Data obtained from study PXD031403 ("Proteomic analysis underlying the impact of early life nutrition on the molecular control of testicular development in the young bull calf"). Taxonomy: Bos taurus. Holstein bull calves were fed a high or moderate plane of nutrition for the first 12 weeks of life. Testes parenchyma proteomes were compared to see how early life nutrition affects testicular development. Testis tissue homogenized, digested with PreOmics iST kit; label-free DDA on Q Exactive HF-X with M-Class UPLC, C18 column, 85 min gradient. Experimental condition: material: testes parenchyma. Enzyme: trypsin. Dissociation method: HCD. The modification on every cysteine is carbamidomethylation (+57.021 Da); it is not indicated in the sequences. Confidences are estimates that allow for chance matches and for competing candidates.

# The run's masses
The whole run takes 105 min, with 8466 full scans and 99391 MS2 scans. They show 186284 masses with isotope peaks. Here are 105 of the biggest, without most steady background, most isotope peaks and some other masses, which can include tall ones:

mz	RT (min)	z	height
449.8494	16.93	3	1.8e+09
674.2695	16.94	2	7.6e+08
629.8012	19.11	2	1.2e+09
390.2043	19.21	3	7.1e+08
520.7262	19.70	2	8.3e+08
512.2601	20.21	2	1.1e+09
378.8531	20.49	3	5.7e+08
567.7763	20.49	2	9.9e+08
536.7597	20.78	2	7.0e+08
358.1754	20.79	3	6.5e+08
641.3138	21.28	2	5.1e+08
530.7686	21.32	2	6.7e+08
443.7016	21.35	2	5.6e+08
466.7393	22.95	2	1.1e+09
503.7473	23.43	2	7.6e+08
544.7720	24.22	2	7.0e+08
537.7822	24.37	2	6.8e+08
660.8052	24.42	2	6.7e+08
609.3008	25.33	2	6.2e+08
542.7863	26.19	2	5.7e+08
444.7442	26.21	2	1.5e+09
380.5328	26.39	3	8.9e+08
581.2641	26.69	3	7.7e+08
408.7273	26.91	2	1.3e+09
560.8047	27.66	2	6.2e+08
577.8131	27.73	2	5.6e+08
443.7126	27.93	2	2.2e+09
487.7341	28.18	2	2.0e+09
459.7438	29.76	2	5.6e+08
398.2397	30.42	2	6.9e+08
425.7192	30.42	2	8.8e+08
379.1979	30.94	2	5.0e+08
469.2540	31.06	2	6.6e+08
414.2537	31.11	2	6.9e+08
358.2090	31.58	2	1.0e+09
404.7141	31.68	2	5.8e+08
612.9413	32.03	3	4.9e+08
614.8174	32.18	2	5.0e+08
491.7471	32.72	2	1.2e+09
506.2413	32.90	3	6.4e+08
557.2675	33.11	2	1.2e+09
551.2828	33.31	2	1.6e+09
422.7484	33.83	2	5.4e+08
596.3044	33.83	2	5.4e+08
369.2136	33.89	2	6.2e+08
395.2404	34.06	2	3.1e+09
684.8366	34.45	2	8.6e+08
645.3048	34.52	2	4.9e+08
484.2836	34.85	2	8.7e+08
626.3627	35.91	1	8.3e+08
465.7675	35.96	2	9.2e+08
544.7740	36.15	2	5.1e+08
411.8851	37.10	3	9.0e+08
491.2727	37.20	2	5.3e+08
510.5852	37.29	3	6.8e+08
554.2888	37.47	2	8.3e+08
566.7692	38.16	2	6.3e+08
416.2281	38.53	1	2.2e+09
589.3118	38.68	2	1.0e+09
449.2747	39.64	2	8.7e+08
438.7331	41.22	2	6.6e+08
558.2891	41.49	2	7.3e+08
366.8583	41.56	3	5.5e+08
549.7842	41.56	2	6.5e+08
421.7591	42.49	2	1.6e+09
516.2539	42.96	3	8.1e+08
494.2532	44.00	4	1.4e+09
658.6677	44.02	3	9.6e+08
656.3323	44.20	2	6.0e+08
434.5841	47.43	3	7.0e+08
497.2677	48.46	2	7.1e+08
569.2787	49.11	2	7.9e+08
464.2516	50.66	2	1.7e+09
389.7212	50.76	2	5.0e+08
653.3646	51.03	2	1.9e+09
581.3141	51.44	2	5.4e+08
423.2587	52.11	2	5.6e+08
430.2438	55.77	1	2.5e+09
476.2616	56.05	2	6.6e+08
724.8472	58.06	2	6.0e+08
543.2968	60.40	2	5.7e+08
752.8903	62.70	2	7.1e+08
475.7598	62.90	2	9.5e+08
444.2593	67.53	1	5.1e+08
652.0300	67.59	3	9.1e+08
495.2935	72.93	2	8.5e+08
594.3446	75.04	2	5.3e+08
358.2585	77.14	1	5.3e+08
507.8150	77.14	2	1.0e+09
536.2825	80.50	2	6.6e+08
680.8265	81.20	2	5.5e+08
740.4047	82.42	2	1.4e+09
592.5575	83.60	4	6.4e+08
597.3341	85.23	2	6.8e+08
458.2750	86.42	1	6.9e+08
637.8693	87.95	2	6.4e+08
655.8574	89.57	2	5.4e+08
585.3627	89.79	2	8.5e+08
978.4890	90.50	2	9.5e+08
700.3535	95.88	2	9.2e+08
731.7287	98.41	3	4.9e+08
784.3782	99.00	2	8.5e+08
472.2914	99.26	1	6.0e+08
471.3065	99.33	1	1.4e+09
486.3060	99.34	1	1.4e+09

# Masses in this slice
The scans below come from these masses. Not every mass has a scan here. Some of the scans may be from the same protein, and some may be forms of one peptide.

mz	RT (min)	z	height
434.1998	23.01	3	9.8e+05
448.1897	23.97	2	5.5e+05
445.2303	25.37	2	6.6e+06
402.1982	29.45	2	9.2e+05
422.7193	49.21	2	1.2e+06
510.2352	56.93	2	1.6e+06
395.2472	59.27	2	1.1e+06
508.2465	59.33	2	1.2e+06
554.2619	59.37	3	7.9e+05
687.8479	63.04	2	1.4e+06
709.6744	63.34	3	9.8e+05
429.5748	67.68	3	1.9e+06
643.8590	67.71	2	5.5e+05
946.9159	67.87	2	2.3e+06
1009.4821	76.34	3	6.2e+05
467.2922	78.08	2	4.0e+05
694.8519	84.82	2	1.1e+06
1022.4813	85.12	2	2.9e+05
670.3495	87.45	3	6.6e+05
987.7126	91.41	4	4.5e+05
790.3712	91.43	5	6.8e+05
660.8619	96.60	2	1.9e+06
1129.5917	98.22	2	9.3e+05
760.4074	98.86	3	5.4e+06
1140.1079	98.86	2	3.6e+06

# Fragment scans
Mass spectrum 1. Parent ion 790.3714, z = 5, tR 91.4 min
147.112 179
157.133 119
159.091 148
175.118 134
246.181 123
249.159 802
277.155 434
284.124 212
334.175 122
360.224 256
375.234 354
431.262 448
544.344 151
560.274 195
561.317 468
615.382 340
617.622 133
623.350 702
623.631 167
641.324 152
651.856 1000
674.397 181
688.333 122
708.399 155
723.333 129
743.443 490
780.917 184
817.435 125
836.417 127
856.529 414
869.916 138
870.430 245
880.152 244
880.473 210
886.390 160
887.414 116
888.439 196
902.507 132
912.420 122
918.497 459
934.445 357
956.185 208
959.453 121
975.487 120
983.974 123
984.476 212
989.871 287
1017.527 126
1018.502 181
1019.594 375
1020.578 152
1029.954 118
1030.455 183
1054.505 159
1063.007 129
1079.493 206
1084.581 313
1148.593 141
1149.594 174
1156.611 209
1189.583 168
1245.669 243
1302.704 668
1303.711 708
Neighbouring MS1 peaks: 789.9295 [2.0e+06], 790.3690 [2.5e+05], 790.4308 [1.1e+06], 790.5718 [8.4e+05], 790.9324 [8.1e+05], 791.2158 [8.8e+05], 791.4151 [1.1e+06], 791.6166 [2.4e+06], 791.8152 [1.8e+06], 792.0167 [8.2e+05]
Identified fragments: 175.12 [y1 +R], 375.23 [y3 +TV], 561.32 [y4 +W], 674.40 [y5 +L], 902.51 [y7 +LD], 1017.53 [y8 +D], 1189.58 [y10 +GD], 688.33 [y12 2+ +GE], 912.42 [y16 2+], 887.41 [b7], 984.48 [b8 +P], 641.32 [b11 2+ +SPL], 869.92 [b15 2+], 934.45 [b16 2+ +E], 983.97 [b17 2+ +V], 1063.01 [b19 2+ +SA], 723.33 [b6-NH3], 1054.51 [b9-NH3], 1018.50 [b18-H2O 2+], 159.09 [imm. W]
Proposed sequence: NLHTHHFPSPLTNNQEVSAFGEDGEGDDLDLWTVR, 0.90
From: Stromal cell-derived factor 2-like protein 1 (SDF2L1, Q3T083)
Another precursor seems to contribute: YLGPEYLQAIANVK [z=2] - 147.11 [y1], 246.18 [y2], 277.16 [b2], 334.18 [b3], 360.22 [y3], 431.26 [y4], 544.34 [y5], 560.27 [b5], 615.38 [y6], 743.44 [y7], 836.42 [b7], 856.53 [y8], 1148.59 [b10], 1302.70 [y12]

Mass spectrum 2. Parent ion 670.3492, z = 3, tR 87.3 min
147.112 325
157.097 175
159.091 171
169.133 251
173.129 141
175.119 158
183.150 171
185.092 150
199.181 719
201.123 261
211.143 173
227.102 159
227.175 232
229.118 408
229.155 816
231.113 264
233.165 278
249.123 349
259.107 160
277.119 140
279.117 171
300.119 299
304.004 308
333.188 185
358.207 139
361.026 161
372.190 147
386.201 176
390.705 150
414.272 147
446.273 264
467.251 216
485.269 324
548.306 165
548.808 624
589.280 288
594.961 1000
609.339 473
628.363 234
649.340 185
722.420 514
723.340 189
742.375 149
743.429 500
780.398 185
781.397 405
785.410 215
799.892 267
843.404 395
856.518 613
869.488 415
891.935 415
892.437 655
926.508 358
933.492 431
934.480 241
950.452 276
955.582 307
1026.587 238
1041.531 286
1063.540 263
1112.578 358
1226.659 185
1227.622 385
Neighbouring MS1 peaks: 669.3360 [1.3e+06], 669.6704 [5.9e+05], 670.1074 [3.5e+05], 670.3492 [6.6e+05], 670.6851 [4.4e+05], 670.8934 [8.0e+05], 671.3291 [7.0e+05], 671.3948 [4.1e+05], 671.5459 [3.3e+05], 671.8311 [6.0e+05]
Identified fragments: 147.11 [y1 +K], 785.41 [y7], 649.34 [y12 2+], 742.38 [y13 2+ +W], 799.89 [y14 2+ +D], 843.40 [y15 2+ +S], 891.94 [y16 2+ +P], 594.96 [y16 3+], 227.18 [b2 +LL], 199.18 [a2], 159.09 [imm. W], 892.44 [y16 2+ isotope]
Proposed sequence: LLPSDWAAEQLHLETTGK, 0.90
From: 2-phosphoxylose phosphatase 1 (PXYLP1, A0A3Q1LL03)
Another precursor seems to contribute: LDADGFLYITGR [z=2] - 175.12 [y1], 229.12 [b2], 333.19 [y3], 446.27 [y4], 722.42 [y6], 869.49 [y7], 926.51 [y8], 1041.53 [y9], 1112.58 [y10]

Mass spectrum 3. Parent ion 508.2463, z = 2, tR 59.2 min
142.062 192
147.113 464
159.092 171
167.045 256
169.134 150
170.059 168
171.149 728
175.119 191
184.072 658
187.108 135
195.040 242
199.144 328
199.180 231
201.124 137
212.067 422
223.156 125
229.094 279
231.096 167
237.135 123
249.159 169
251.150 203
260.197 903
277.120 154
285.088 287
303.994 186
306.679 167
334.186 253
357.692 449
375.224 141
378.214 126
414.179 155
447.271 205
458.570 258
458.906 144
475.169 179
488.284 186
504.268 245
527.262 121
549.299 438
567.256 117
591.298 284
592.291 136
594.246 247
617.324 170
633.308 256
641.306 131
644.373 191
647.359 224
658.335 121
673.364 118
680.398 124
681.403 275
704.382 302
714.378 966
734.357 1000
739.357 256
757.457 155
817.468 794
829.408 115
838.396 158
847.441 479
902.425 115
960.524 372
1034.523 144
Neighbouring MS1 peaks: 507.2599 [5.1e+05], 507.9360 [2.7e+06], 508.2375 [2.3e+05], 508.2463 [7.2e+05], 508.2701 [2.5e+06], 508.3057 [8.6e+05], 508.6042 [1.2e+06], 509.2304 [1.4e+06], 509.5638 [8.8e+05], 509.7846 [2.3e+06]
Identified fragments: 175.12 [y1 +R], 488.28 [y4 +ELA], 617.32 [y5 +E], 714.38 [y6 +P], 357.69 [y6 2+], 829.41 [y7 +D], 159.09 [imm. W]
Proposed sequence: WDPEELAR, 0.90
From: NBAS subunit of NRZ tethering complex (NBAS, A0A3Q1MF39)
Another precursor seems to contribute: NNPVHLITEEDLK [z=3] - 147.11 [y1], 229.09 [b2], 260.20 [y2], 375.22 [y3], 504.27 [y4], 633.31 [y5], 734.36 [y6], 847.44 [y7], 960.52 [y8]

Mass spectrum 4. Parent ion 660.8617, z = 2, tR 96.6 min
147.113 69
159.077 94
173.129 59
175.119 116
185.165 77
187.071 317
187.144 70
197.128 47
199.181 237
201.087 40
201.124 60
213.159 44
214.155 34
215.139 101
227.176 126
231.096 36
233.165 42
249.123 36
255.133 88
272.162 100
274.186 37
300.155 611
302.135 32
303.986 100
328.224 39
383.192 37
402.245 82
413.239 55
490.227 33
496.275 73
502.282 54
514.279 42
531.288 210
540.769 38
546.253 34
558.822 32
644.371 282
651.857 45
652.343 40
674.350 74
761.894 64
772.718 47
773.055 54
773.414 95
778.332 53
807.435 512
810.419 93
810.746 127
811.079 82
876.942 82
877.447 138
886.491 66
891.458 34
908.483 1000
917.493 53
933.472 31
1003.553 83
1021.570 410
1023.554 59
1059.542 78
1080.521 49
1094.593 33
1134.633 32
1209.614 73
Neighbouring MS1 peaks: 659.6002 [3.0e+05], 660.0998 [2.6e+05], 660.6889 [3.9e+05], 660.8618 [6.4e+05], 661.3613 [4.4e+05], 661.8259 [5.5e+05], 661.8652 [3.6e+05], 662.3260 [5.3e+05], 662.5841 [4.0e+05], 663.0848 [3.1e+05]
Identified fragments: 175.12 [y1 +R], 274.19 [y2 +V], 402.25 [y3 +Q], 531.29 [y4 +E], 644.37 [y5 +L], 807.44 [y6 +Y], 908.48 [y7 +T], 1021.57 [y8 +L], 187.07 [b2 +DA], 300.16 [b3 +L], 413.24 [b4 +L], 891.46 [y7-NH3], 1003.55 [y8-H2O], 502.28 [y8-H2O 2+], 558.82 [y9-H2O 2+], 496.28 [b5-H2O], 159.08 [a2], 272.16 [a3], 651.86 [precursor-H2O 2+], 652.34 [precursor-NH3 2+], 187.14 [int LT-CO], 197.13 [int LT-H2O], 199.18 [int LL-CO], 215.14 [int LT], 227.18 [int LL], 328.22 [int LLT]
Proposed sequence: DALLTYLEQVR, 0.99
From: Probable carboxypeptidase X1 (CPXM1, F6RWZ0)

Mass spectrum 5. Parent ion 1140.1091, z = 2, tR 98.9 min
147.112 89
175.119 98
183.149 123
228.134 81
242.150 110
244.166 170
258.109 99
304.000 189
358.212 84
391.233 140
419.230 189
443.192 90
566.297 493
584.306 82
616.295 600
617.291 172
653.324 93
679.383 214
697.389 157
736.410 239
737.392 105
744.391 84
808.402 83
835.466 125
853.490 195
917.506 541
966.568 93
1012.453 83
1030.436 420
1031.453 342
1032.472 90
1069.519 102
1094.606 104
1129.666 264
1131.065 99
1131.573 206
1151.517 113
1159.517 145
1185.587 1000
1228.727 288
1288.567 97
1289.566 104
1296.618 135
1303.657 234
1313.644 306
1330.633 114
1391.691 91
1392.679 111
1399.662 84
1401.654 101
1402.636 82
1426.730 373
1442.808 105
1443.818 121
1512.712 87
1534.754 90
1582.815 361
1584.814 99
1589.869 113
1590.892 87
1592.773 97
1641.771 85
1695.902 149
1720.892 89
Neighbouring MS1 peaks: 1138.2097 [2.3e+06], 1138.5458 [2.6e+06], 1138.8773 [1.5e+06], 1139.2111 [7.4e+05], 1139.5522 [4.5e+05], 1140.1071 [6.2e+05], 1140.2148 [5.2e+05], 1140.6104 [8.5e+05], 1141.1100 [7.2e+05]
Identified fragments: 175.12 [y1 +R], 744.39 [y6], 1185.59 [y10], 1313.64 [y11 +Q], 1426.73 [y12 +L], 1582.82 [y14 +GV], 1695.90 [y15 +L], 584.31 [b5], 697.39 [b6 +L], 853.49 [b8 +GV], 966.57 [b9 +L], 1296.62 [y11-NH3], 419.23 [b4-H2O], 566.30 [b5-H2O], 679.38 [b6-H2O], 736.41 [b7-H2O], 835.47 [b8-H2O], 242.15 [int LQ], 358.21 [int PLF]
Proposed sequence: EPPLFLGVLQPNTELQQAER, 0.90
From: a variant or close relative of Adipocyte plasma membrane-associated protein (APMAP, Q3T0E5)

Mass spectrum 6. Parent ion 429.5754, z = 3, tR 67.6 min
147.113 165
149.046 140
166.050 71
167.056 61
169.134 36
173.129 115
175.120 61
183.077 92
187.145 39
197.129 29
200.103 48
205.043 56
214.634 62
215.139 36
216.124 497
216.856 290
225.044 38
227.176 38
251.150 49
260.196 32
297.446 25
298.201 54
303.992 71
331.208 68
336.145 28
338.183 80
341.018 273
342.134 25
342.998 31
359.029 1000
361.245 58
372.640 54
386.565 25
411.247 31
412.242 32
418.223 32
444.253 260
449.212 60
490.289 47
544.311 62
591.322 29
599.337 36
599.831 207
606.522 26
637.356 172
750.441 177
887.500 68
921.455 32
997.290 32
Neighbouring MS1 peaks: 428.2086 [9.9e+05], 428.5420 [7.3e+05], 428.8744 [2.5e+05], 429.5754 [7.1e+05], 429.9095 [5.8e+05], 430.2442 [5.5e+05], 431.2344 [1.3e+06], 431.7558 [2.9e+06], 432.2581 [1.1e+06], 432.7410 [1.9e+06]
Identified fragments: 147.11 [y1 +K], 260.20 [y2 +L], 361.25 [y3 +T], 490.29 [y4 +E], 637.36 [y5 +F], 750.44 [y6 +L], 887.50 [y7 +H], 444.25 [y7 2+], 544.31 [y9 2+ +SL], 200.10 [b2 +AQ], 599.34 [y10-H2O 2+], 599.83 [y10-NH3 2+], 183.08 [b2-NH3], 338.18 [int SLH]
Proposed sequence: AQSLHLFETLK, 0.99
From: NBAS subunit of NRZ tethering complex (NBAS, A0A3Q1MF39)

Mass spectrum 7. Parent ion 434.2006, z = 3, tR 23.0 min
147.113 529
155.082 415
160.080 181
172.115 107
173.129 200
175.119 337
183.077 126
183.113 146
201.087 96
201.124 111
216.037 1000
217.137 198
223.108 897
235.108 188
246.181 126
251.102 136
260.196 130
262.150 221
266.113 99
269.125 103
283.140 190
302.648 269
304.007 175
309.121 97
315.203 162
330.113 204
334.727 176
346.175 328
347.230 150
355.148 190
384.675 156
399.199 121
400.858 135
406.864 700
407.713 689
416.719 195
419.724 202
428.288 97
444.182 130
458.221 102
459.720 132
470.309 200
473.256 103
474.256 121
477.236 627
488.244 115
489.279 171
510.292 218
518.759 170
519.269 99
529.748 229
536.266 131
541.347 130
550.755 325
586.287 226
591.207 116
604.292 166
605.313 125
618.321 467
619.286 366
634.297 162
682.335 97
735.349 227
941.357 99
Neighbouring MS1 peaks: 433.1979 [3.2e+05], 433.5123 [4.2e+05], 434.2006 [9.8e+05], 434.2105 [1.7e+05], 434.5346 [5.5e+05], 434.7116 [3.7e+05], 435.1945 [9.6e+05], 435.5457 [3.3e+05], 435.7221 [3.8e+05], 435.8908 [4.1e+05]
Identified fragments: 147.11 [y1 +K], 260.20 [y2 +L], 347.23 [y3 +S], 510.29 [y4 +Y], 682.34 [y6 +GD], 419.72 [y7 2+ +R], 477.24 [y8 2+ +D], 550.76 [y9 2+ +M(ox)], 201.09 [b2 +EA], 518.76 [y9-CH4SO 2+], 183.08 [b2-H2O], 330.11 [b3-H2O]
Proposed sequence: EAM(ox)DRGDYSLK, 0.99
From: Complement component C8 beta chain (C8B, F1N102)

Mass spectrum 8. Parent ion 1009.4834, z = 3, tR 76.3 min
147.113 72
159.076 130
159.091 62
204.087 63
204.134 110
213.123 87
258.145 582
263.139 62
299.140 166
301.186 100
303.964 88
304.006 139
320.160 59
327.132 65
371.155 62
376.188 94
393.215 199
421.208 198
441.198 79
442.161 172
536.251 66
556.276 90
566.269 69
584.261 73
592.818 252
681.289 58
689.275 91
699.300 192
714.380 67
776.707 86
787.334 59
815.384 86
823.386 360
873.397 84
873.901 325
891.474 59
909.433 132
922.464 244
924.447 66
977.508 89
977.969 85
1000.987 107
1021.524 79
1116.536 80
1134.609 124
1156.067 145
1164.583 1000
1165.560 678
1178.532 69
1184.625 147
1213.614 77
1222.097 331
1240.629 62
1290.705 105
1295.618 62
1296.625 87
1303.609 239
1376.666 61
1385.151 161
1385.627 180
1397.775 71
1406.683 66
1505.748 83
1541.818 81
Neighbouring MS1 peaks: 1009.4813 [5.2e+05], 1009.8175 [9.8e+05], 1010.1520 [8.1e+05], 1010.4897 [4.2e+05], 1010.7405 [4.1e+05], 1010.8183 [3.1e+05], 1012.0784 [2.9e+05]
Identified fragments: 147.11 [y1 +K], 204.13 [y2 +G], 823.39 [y8], 922.46 [y9 +V], 1021.52 [y10 +V], 1134.61 [y11 +L], 1290.71 [y13 +GV], 714.38 [y14 2+ +H], 1541.82 [y15 +N], 1164.58 [y22 2+], 1222.10 [y23 2+ +D], 1303.61 [y24 2+ +Y], 1385.15 [y25 2+ +Y], 159.08 [b2 +TG], 258.15 [b3 +V], 421.21 [b4 +Y], 584.26 [b5 +Y], 699.30 [b6 +D], 1156.07 [y22-NH3 2+], 566.27 [b5-H2O], 681.29 [b6-H2O], 393.22 [a4], 556.28 [a5], 263.14 [int VY], 299.14 [int YY-CO], 320.16 [int GVY], 327.13 [int YY], 442.16 [int YYD]
Proposed sequence: TGVYYDPSCTQNVNHGVLVVGYGNLDGK, 0.99
From: Cathepsin S (CTSS, P25326)

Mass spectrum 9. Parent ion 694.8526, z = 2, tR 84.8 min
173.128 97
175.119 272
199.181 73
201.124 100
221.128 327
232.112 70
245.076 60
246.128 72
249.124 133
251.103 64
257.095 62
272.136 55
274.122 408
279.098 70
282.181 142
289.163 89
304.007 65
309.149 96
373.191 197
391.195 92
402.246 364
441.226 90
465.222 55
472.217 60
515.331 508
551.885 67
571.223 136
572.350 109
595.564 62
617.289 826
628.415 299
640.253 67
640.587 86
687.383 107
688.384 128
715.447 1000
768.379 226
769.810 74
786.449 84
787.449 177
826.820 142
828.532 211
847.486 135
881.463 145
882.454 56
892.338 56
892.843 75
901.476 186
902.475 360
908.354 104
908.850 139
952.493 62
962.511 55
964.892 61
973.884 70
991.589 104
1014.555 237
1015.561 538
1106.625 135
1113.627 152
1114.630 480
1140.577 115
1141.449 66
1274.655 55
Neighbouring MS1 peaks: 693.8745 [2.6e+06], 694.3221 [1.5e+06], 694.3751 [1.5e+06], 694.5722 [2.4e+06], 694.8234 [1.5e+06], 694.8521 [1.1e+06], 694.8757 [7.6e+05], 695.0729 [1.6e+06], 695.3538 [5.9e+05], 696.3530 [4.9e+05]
Identified fragments: 441.23 [y3 +HWV], 768.38 [y7], 881.46 [y8 +L], 952.49 [y9 +A], 1140.58 [y11 +ST], 249.12 [b2 +TF], 221.13 [a2]
Proposed sequence: TFSTALGAAQHWV, 0.90
From: NBAS subunit of NRZ tethering complex (NBAS, A0A3Q1MF39)
Another precursor seems to contribute: ICVLDVDLQGVR [z=2] - 175.12 [y1], 274.12 [b2], 373.19 [b3], 572.35 [y5], 687.38 [y6], 786.45 [y7], 901.48 [y8], 1014.56 [y9], 1113.63 [y10]

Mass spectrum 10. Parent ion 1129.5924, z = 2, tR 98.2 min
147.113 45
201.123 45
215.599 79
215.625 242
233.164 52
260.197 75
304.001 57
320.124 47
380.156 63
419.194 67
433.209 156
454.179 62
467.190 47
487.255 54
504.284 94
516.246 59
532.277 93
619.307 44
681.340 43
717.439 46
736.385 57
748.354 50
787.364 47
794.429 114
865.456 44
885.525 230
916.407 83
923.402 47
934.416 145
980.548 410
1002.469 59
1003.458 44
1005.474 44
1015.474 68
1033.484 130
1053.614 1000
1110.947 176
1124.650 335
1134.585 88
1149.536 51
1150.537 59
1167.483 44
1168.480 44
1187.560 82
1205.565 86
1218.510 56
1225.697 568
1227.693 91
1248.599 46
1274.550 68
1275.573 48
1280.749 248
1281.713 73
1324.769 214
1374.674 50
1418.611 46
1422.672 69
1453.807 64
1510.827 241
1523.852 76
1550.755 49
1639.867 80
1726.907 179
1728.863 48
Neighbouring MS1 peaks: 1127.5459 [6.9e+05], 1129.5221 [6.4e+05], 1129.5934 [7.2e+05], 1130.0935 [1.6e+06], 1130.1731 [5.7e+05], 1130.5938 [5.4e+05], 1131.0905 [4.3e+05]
Identified fragments: 147.11 [y1 +K], 260.20 [y2 +L], 717.44 [y6], 885.53 [y8 +PA], 1053.61 [y10 +PA], 1124.65 [y11 +A], 1225.70 [y12 +T], 1324.77 [y13 +V], 1453.81 [y14 +E], 1510.83 [y15 +G], 1639.87 [y16 +E], 1726.91 [y17 +S], 433.21 [b4], 532.28 [b5 +V], 619.31 [b6 +S], 748.35 [b7 +E], 934.42 [b9 +GE], 1033.48 [b10 +V], 1205.57 [b12 +TA], 787.36 [b8-H2O], 916.41 [b9-H2O], 1015.47 [b10-H2O], 1187.56 [b12-H2O], 504.28 [a5], 201.12 [int VT], 320.12 [int GFD], 419.19 [int GFDV]
Proposed sequence: LGFDVSEGEVTAPAPAACLILK, 0.99
From: Phospholysine phosphohistidine inorganic pyrophosphate phosphatase (LHPP, Q0VD18)

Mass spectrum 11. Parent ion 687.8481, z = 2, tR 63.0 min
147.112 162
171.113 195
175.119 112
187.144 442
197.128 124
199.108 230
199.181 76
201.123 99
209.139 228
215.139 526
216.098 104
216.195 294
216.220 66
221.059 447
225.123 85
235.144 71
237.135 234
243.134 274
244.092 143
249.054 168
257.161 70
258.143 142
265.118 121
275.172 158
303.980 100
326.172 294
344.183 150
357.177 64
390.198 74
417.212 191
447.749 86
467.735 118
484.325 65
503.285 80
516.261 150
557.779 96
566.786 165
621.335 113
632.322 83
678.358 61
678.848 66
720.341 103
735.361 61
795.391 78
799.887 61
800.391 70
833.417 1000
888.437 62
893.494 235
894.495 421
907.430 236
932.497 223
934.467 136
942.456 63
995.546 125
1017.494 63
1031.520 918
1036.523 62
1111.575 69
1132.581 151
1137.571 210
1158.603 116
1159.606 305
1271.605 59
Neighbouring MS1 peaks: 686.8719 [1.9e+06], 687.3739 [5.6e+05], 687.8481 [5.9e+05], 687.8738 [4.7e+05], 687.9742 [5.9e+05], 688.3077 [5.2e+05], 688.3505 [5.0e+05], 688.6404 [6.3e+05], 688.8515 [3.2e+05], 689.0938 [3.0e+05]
Identified fragments: 175.12 [y1 +R], 621.34 [y5], 833.42 [y7 +PD], 417.21 [y7 2+], 934.47 [y8 +T], 467.74 [y8 2+], 1031.52 [y9 +P], 516.26 [y9 2+], 566.79 [y10 2+ +T], 243.13 [b2 +EL], 344.18 [b3 +T], 557.78 [y10-H2O 2+], 225.12 [b2-H2O], 326.17 [b3-H2O], 215.14 [a2], 678.85 [precursor-H2O 2+], 171.11 [int AV], 199.11 [int TP]
Proposed sequence: ELTPTPDEAVFR, 0.99
From: Probable carboxypeptidase X1 (CPXM1, F6RWZ0)

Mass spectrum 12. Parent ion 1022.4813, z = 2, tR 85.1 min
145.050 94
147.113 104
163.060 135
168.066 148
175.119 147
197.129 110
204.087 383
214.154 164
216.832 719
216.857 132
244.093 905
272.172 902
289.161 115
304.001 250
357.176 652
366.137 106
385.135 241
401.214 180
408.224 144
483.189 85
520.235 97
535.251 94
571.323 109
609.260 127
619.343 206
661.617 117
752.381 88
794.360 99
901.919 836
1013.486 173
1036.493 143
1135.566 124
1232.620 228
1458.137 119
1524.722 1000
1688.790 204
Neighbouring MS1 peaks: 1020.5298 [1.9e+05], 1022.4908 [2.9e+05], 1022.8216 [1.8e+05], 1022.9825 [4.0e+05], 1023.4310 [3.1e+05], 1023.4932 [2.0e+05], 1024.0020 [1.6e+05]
Identified fragments: 175.12 [y1 +R], 401.21 [y3 +PE], 794.36 [y6 +YTE], 1036.49 [y8 +IE], 1135.57 [y9 +V], 1524.72 [y12 +PEY], 244.09 [b2 +DQ], 357.18 [b3 +I], 520.24 [b4 +Y]
Proposed sequence: DQIYPEYVIEYTEPER, 0.98
From: Zinc finger CCCH-type containing, antiviral 1 (ZC3HAV1, E1BCF8)

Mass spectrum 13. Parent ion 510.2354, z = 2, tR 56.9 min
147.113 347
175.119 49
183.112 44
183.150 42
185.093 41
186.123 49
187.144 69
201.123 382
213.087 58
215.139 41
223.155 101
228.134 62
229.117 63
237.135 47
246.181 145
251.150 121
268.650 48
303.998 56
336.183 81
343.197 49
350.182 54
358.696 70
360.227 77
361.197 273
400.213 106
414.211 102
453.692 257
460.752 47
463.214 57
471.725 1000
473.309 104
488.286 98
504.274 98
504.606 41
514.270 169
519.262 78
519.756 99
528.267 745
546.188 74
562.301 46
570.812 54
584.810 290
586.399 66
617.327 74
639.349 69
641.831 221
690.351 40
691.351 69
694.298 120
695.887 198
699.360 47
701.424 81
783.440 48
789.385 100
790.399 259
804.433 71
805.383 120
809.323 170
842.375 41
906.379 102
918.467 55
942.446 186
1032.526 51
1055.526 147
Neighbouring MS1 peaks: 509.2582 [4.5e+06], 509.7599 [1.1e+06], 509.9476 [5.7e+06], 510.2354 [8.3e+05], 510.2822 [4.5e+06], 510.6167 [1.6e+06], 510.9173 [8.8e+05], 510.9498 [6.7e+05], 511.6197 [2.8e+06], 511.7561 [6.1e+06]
Identified fragments: 175.12 [y1 +R], 361.20 [y2 +W], 694.30 [y5 +SMD], 809.32 [y6 +D], 906.38 [y7 +P], 453.69 [y7 2+], 183.15 [a2]
Proposed sequence: LPDSMDWR, 0.90
From: Cathepsin S (CTSS, P25326)
Another precursor seems to contribute: HLREYQDLLNVK [z=3] - 147.11 [y1], 246.18 [y2], 251.15 [b2], 360.23 [y3], 473.31 [y4], 699.36 [b5], 942.45 [b7], 1055.53 [b8]

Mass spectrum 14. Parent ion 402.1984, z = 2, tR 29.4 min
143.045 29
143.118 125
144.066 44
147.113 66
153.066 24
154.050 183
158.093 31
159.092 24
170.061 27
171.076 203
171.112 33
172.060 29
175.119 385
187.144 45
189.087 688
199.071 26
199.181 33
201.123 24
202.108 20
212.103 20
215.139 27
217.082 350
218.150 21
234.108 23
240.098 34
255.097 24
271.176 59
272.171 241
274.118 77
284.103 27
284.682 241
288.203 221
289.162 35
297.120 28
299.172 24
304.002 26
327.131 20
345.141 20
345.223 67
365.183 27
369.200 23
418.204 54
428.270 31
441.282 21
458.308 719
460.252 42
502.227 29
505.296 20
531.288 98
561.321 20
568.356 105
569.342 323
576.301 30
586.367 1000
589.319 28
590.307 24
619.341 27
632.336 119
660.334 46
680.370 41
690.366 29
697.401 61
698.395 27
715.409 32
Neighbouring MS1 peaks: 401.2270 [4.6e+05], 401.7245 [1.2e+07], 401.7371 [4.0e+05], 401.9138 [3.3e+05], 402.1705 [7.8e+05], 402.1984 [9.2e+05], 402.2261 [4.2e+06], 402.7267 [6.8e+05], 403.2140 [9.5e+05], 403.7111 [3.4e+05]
Identified fragments: 175.12 [y1 +R], 288.20 [y2 +L], 345.22 [y3 +G], 460.25 [y4 +D], 531.29 [y5 +A], 660.33 [y6 +E], 144.07 [b1 +(ac)-T], 158.09 [y1-NH3], 271.18 [y2-NH3], 255.10 [b2-H2O]
Proposed sequence: (ac)-TEADGLR, 0.99
From: Adipocyte plasma membrane-associated protein (APMAP, Q3T0E5)

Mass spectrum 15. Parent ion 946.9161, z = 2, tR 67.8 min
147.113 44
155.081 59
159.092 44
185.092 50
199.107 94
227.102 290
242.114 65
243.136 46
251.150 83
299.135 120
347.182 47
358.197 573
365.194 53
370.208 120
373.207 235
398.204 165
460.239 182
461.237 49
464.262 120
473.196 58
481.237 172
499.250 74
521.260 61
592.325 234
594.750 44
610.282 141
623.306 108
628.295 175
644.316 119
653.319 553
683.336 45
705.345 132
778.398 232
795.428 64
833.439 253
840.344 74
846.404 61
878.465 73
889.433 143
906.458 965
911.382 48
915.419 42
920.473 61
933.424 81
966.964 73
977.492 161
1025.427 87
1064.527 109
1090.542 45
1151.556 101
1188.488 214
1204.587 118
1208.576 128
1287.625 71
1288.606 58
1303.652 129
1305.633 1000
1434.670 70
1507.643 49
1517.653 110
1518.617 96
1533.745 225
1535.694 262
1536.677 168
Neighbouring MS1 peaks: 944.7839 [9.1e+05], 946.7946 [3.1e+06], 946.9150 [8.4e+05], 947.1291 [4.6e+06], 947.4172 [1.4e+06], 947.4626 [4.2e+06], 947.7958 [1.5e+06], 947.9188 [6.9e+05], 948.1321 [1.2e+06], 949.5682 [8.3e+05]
Identified fragments: 358.20 [y3 +PEI], 521.26 [y4 +Y], 705.35 [y6 +PS], 840.34 [b8], 911.38 [b9 +A], 1025.43 [b10 +N], 1188.49 [b11 +Y], 594.75 [b11 2+], 243.14 [y2-H2O], 1518.62 [b14-NH3]
Proposed sequence: NSGNHCGIANYPSYPEI, 0.90
From: Cathepsin S (CTSS, P25326)

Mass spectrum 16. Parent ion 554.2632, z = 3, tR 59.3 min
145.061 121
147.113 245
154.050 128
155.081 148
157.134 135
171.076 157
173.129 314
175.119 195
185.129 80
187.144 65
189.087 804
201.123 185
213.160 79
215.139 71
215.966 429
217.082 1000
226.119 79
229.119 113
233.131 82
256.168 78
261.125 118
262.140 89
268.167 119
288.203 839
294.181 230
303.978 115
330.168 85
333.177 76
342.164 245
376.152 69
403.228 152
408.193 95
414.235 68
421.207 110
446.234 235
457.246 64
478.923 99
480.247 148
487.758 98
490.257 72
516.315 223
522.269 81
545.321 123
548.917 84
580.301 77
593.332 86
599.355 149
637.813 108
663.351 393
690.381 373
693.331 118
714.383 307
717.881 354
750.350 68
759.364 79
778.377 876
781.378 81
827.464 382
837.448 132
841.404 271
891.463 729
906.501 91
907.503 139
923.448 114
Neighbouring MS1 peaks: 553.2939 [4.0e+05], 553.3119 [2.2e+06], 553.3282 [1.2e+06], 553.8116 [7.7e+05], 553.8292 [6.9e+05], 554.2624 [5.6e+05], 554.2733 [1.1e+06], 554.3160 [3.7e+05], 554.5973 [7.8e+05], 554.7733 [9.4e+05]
Identified fragments: 147.11 [y1 +K], 262.14 [y2 +D], 333.18 [y3 +A], 480.25 [y4 +F], 593.33 [y5 +L], 690.38 [y6 +P], 837.45 [y7 +F], 487.76 [y8 2+ +H], 580.30 [y10 2+ +GQ], 637.81 [y11 2+ +D], 145.06 [b2 +SG], 693.33 [y12-NH3 2+], 750.35 [y13-NH3 2+], 778.38 [y14-H2O 2+]
Proposed sequence: SGNQDGQHFPLFADK, 0.99
From: Zinc finger CCCH-type containing, antiviral 1 (ZC3HAV1, E1BCF8)

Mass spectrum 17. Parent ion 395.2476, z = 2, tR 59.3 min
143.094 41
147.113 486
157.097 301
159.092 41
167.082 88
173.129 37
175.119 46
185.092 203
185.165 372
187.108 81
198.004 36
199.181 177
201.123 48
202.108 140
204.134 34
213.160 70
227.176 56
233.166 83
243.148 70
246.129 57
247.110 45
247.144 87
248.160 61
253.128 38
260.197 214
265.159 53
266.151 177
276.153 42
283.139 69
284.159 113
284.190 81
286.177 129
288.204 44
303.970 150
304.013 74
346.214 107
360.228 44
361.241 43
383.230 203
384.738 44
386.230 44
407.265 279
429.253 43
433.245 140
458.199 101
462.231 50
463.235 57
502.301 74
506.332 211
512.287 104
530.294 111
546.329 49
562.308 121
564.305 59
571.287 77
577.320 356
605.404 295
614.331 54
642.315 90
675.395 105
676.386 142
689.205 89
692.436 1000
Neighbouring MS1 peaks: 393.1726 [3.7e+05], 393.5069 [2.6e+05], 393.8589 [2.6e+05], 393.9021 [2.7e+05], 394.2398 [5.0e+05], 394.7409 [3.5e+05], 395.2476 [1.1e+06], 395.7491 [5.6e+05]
Identified fragments: 147.11 [y1 +K], 260.20 [y2 +L], 407.27 [y3 +F], 506.33 [y4 +V], 605.40 [y5 +V], 692.44 [y6 +S], 185.09 [b2 +PS], 284.16 [b3 +V], 383.23 [b4 +V], 530.29 [b5 +F], 167.08 [b2-H2O], 266.15 [b3-H2O], 512.29 [b5-H2O], 157.10 [a2], 502.30 [a5], 187.11 [int SV], 247.14 [int VF], 286.18 [int SVV], 346.21 [int VVF], 360.23 [int VFL], 433.25 [int SVVF]
Proposed sequence: PSVVFLK, 0.99
From: Bis(5'-adenosyl)-triphosphatase (FHIT, Q1KZG4)

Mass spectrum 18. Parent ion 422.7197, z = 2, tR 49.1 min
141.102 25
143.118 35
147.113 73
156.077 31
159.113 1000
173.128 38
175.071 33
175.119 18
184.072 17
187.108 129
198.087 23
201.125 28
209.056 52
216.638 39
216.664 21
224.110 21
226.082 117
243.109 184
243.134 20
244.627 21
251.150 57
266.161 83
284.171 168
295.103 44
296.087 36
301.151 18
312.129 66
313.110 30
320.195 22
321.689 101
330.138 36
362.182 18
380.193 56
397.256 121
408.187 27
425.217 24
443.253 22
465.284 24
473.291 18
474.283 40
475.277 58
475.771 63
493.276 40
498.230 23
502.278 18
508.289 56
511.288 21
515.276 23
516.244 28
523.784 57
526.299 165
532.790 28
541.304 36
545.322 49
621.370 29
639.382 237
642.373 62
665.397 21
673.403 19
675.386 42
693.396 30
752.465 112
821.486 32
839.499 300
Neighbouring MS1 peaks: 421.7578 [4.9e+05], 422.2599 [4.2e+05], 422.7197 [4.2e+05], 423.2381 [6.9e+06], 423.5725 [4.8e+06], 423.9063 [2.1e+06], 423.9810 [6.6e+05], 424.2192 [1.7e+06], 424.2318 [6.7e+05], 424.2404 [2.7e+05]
Identified fragments: 175.12 [y1 +R], 474.28 [y3 +LW], 545.32 [y4 +A], 642.37 [y5 +P], 321.69 [y5 2+], 175.07 [a2]
Proposed sequence: DSPALWR, 0.90
From: Bis(5'-adenosyl)-triphosphatase (FHIT, Q1KZG4)
Another precursor seems to contribute: SVNQSLLELHK [z=3] - 147.11 [y1], 187.11 [b2], 284.17 [y2], 301.15 [b3], 397.26 [y3], 516.24 [b5], 526.30 [y4], 639.38 [y5], 752.47 [y6], 839.50 [y7]

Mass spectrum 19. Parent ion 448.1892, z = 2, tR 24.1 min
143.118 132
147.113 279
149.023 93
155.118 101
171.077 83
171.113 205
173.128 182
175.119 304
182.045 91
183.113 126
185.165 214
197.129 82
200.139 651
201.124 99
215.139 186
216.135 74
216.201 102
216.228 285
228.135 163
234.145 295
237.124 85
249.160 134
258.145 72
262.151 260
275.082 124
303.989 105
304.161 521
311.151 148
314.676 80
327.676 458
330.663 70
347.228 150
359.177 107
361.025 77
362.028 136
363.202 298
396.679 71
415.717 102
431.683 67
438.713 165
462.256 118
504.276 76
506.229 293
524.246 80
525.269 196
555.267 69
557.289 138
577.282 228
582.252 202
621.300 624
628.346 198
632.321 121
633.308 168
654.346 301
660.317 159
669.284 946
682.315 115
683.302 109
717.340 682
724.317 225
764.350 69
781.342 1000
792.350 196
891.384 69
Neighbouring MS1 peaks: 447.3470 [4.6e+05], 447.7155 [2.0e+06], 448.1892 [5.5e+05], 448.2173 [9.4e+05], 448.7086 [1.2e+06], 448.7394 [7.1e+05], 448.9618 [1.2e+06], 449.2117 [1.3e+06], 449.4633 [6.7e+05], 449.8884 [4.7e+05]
Identified fragments: 175.12 [y1 +R], 262.15 [y2 +S], 524.25 [y4 +FD], 621.30 [y5 +P], 311.15 [y5 2+], 275.08 [b2 +NC], 506.23 [y4-H2O]
Proposed sequence: NCPFDSR, 0.99
From: Zinc finger CCCH-type containing, antiviral 1 (ZC3HAV1, E1BCF8)

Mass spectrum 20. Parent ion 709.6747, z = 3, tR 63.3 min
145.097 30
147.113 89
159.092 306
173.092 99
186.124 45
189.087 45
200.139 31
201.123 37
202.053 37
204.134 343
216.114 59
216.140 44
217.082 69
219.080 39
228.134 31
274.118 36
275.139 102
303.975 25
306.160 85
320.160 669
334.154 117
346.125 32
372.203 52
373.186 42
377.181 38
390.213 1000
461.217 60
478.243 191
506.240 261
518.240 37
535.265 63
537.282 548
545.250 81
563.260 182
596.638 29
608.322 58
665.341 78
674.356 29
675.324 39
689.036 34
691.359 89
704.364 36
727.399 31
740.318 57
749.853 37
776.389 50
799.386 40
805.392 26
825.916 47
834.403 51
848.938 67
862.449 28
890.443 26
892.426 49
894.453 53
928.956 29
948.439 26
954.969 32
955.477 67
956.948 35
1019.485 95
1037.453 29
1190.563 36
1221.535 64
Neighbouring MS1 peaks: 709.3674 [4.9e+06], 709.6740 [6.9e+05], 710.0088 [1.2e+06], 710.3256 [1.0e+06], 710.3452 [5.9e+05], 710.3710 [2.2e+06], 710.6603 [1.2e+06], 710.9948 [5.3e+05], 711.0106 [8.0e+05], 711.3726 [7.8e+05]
Identified fragments: 740.32 [y7], 1037.45 [y10 +PEA], 1221.54 [y12 +PS], 675.32 [y13 2+ +K], 805.39 [y15 2+ +FI], 890.44 [y17 2+ +GI], 954.97 [y18 2+ +E], 219.08 [b2 +AM(ox)], 1019.49 [y19-H2O 2+], 799.39 [b16-NH3 2+], 955.48 [y18 2+ isotope]
Proposed sequence: AM(ox)EGIFIKPSPEAP(ox)GGHDEL, 0.35; something else, 0.65
From: Stromal cell-derived factor 2-like protein 1 (SDF2L1, Q3T083), if the peptide is right

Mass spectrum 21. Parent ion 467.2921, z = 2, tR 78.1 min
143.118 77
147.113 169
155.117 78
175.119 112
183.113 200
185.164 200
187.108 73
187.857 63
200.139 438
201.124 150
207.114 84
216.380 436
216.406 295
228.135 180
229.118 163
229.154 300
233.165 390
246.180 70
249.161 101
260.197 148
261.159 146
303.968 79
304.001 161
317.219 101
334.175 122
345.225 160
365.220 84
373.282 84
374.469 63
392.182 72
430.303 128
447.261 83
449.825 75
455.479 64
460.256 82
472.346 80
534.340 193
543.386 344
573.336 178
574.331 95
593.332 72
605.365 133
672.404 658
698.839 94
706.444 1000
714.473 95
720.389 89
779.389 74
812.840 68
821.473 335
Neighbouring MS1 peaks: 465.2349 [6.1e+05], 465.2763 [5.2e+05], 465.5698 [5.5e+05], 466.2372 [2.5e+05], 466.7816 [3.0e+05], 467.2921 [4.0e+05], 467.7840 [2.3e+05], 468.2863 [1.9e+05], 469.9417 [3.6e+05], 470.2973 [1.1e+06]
Identified fragments: 147.11 [y1 +K], 260.20 [y2 +L], 373.28 [y3 +L], 472.35 [y4 +V], 543.39 [y5 +A], 706.44 [y6 +Y], 228.14 [b3 +GGI], 200.14 [a3], 334.18 [int GIY], 447.26 [int IYAV]
Proposed sequence: GGIYAVLLK, 0.99
From: All-trans-retinol 13,14-reductase (RETSAT, E1BDK9)

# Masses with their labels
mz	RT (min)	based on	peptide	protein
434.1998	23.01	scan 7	EAM(ox)DRGDYSLK	C8B
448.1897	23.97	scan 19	NCPFDSR	ZC3HAV1
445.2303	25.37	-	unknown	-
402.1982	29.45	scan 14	(ac)-TEADGLR	APMAP
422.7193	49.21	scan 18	DSPALWR	FHIT
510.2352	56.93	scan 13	LPDSMDWR	CTSS
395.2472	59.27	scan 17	PSVVFLK	FHIT
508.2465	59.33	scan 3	WDPEELAR	NBAS
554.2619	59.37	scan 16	SGNQDGQHFPLFADK	ZC3HAV1
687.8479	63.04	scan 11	ELTPTPDEAVFR	CPXM1
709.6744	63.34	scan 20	AM(ox)EGIFIKPSPEAP(ox)GGHDEL (only a guess)	SDF2L1, if the peptide is right
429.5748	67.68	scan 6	AQSLHLFETLK	NBAS
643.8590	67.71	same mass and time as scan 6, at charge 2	AQSLHLFETLK	NBAS
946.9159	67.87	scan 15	NSGNHCGIANYPSYPEI	CTSS
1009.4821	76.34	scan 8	TGVYYDPSCTQNVNHGVLVVGYGNLDGK	CTSS
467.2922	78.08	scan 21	GGIYAVLLK	RETSAT
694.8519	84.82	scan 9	TFSTALGAAQHWV	NBAS
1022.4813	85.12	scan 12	DQIYPEYVIEYTEPER	ZC3HAV1
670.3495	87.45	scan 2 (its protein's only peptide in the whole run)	LLPSDWAAEQLHLETTGK	PXYLP1 (rests on one peptide)
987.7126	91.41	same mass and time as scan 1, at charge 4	NLHTHHFPSPLTNNQEVSAFGEDGEGDDLDLWTVR	SDF2L1
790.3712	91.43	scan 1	NLHTHHFPSPLTNNQEVSAFGEDGEGDDLDLWTVR	SDF2L1
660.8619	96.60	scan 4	DALLTYLEQVR	CPXM1
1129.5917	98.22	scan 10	LGFDVSEGEVTAPAPAACLILK	LHPP
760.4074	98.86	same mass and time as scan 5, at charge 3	EPPLFLGVLQPNTELQQAER	a variant or close relative of APMAP
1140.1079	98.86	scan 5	EPPLFLGVLQPNTELQQAER	a variant or close relative of APMAP

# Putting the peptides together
- Scans 3, 6 and 9: 3 peptides of NBAS subunit of NRZ tethering complex (NBAS, A0A3Q1MF39). These scans cover residues 1501-1511, 2103-2110 and 2137-2149 of its 2149 residues.
- Scans 4 and 11: 2 peptides of Probable carboxypeptidase X1 (CPXM1, F6RWZ0). These scans cover residues 604-615 and 697-707 of its 819 residues.
- Scans 5 and 14: 2 peptides of Adipocyte plasma membrane-associated protein (APMAP, Q3T0E5) or of its close relatives.
- Scans 8, 13 and 15: 3 peptides of Cathepsin S (CTSS, P25326). These scans cover residues 115-122, 264-291 and 315-331 of its 331 residues.
- Scans 12, 16 and 19: 3 peptides of Zinc finger CCCH-type containing, antiviral 1 (ZC3HAV1, E1BCF8). These scans cover residues 411-425, 820-826 and 873-888 of its 896 residues.
- Scans 17 and 18: 2 peptides of Bis(5'-adenosyl)-triphosphatase (FHIT, Q1KZG4). These scans cover residues 12-18 and 126-132 of its 149 residues.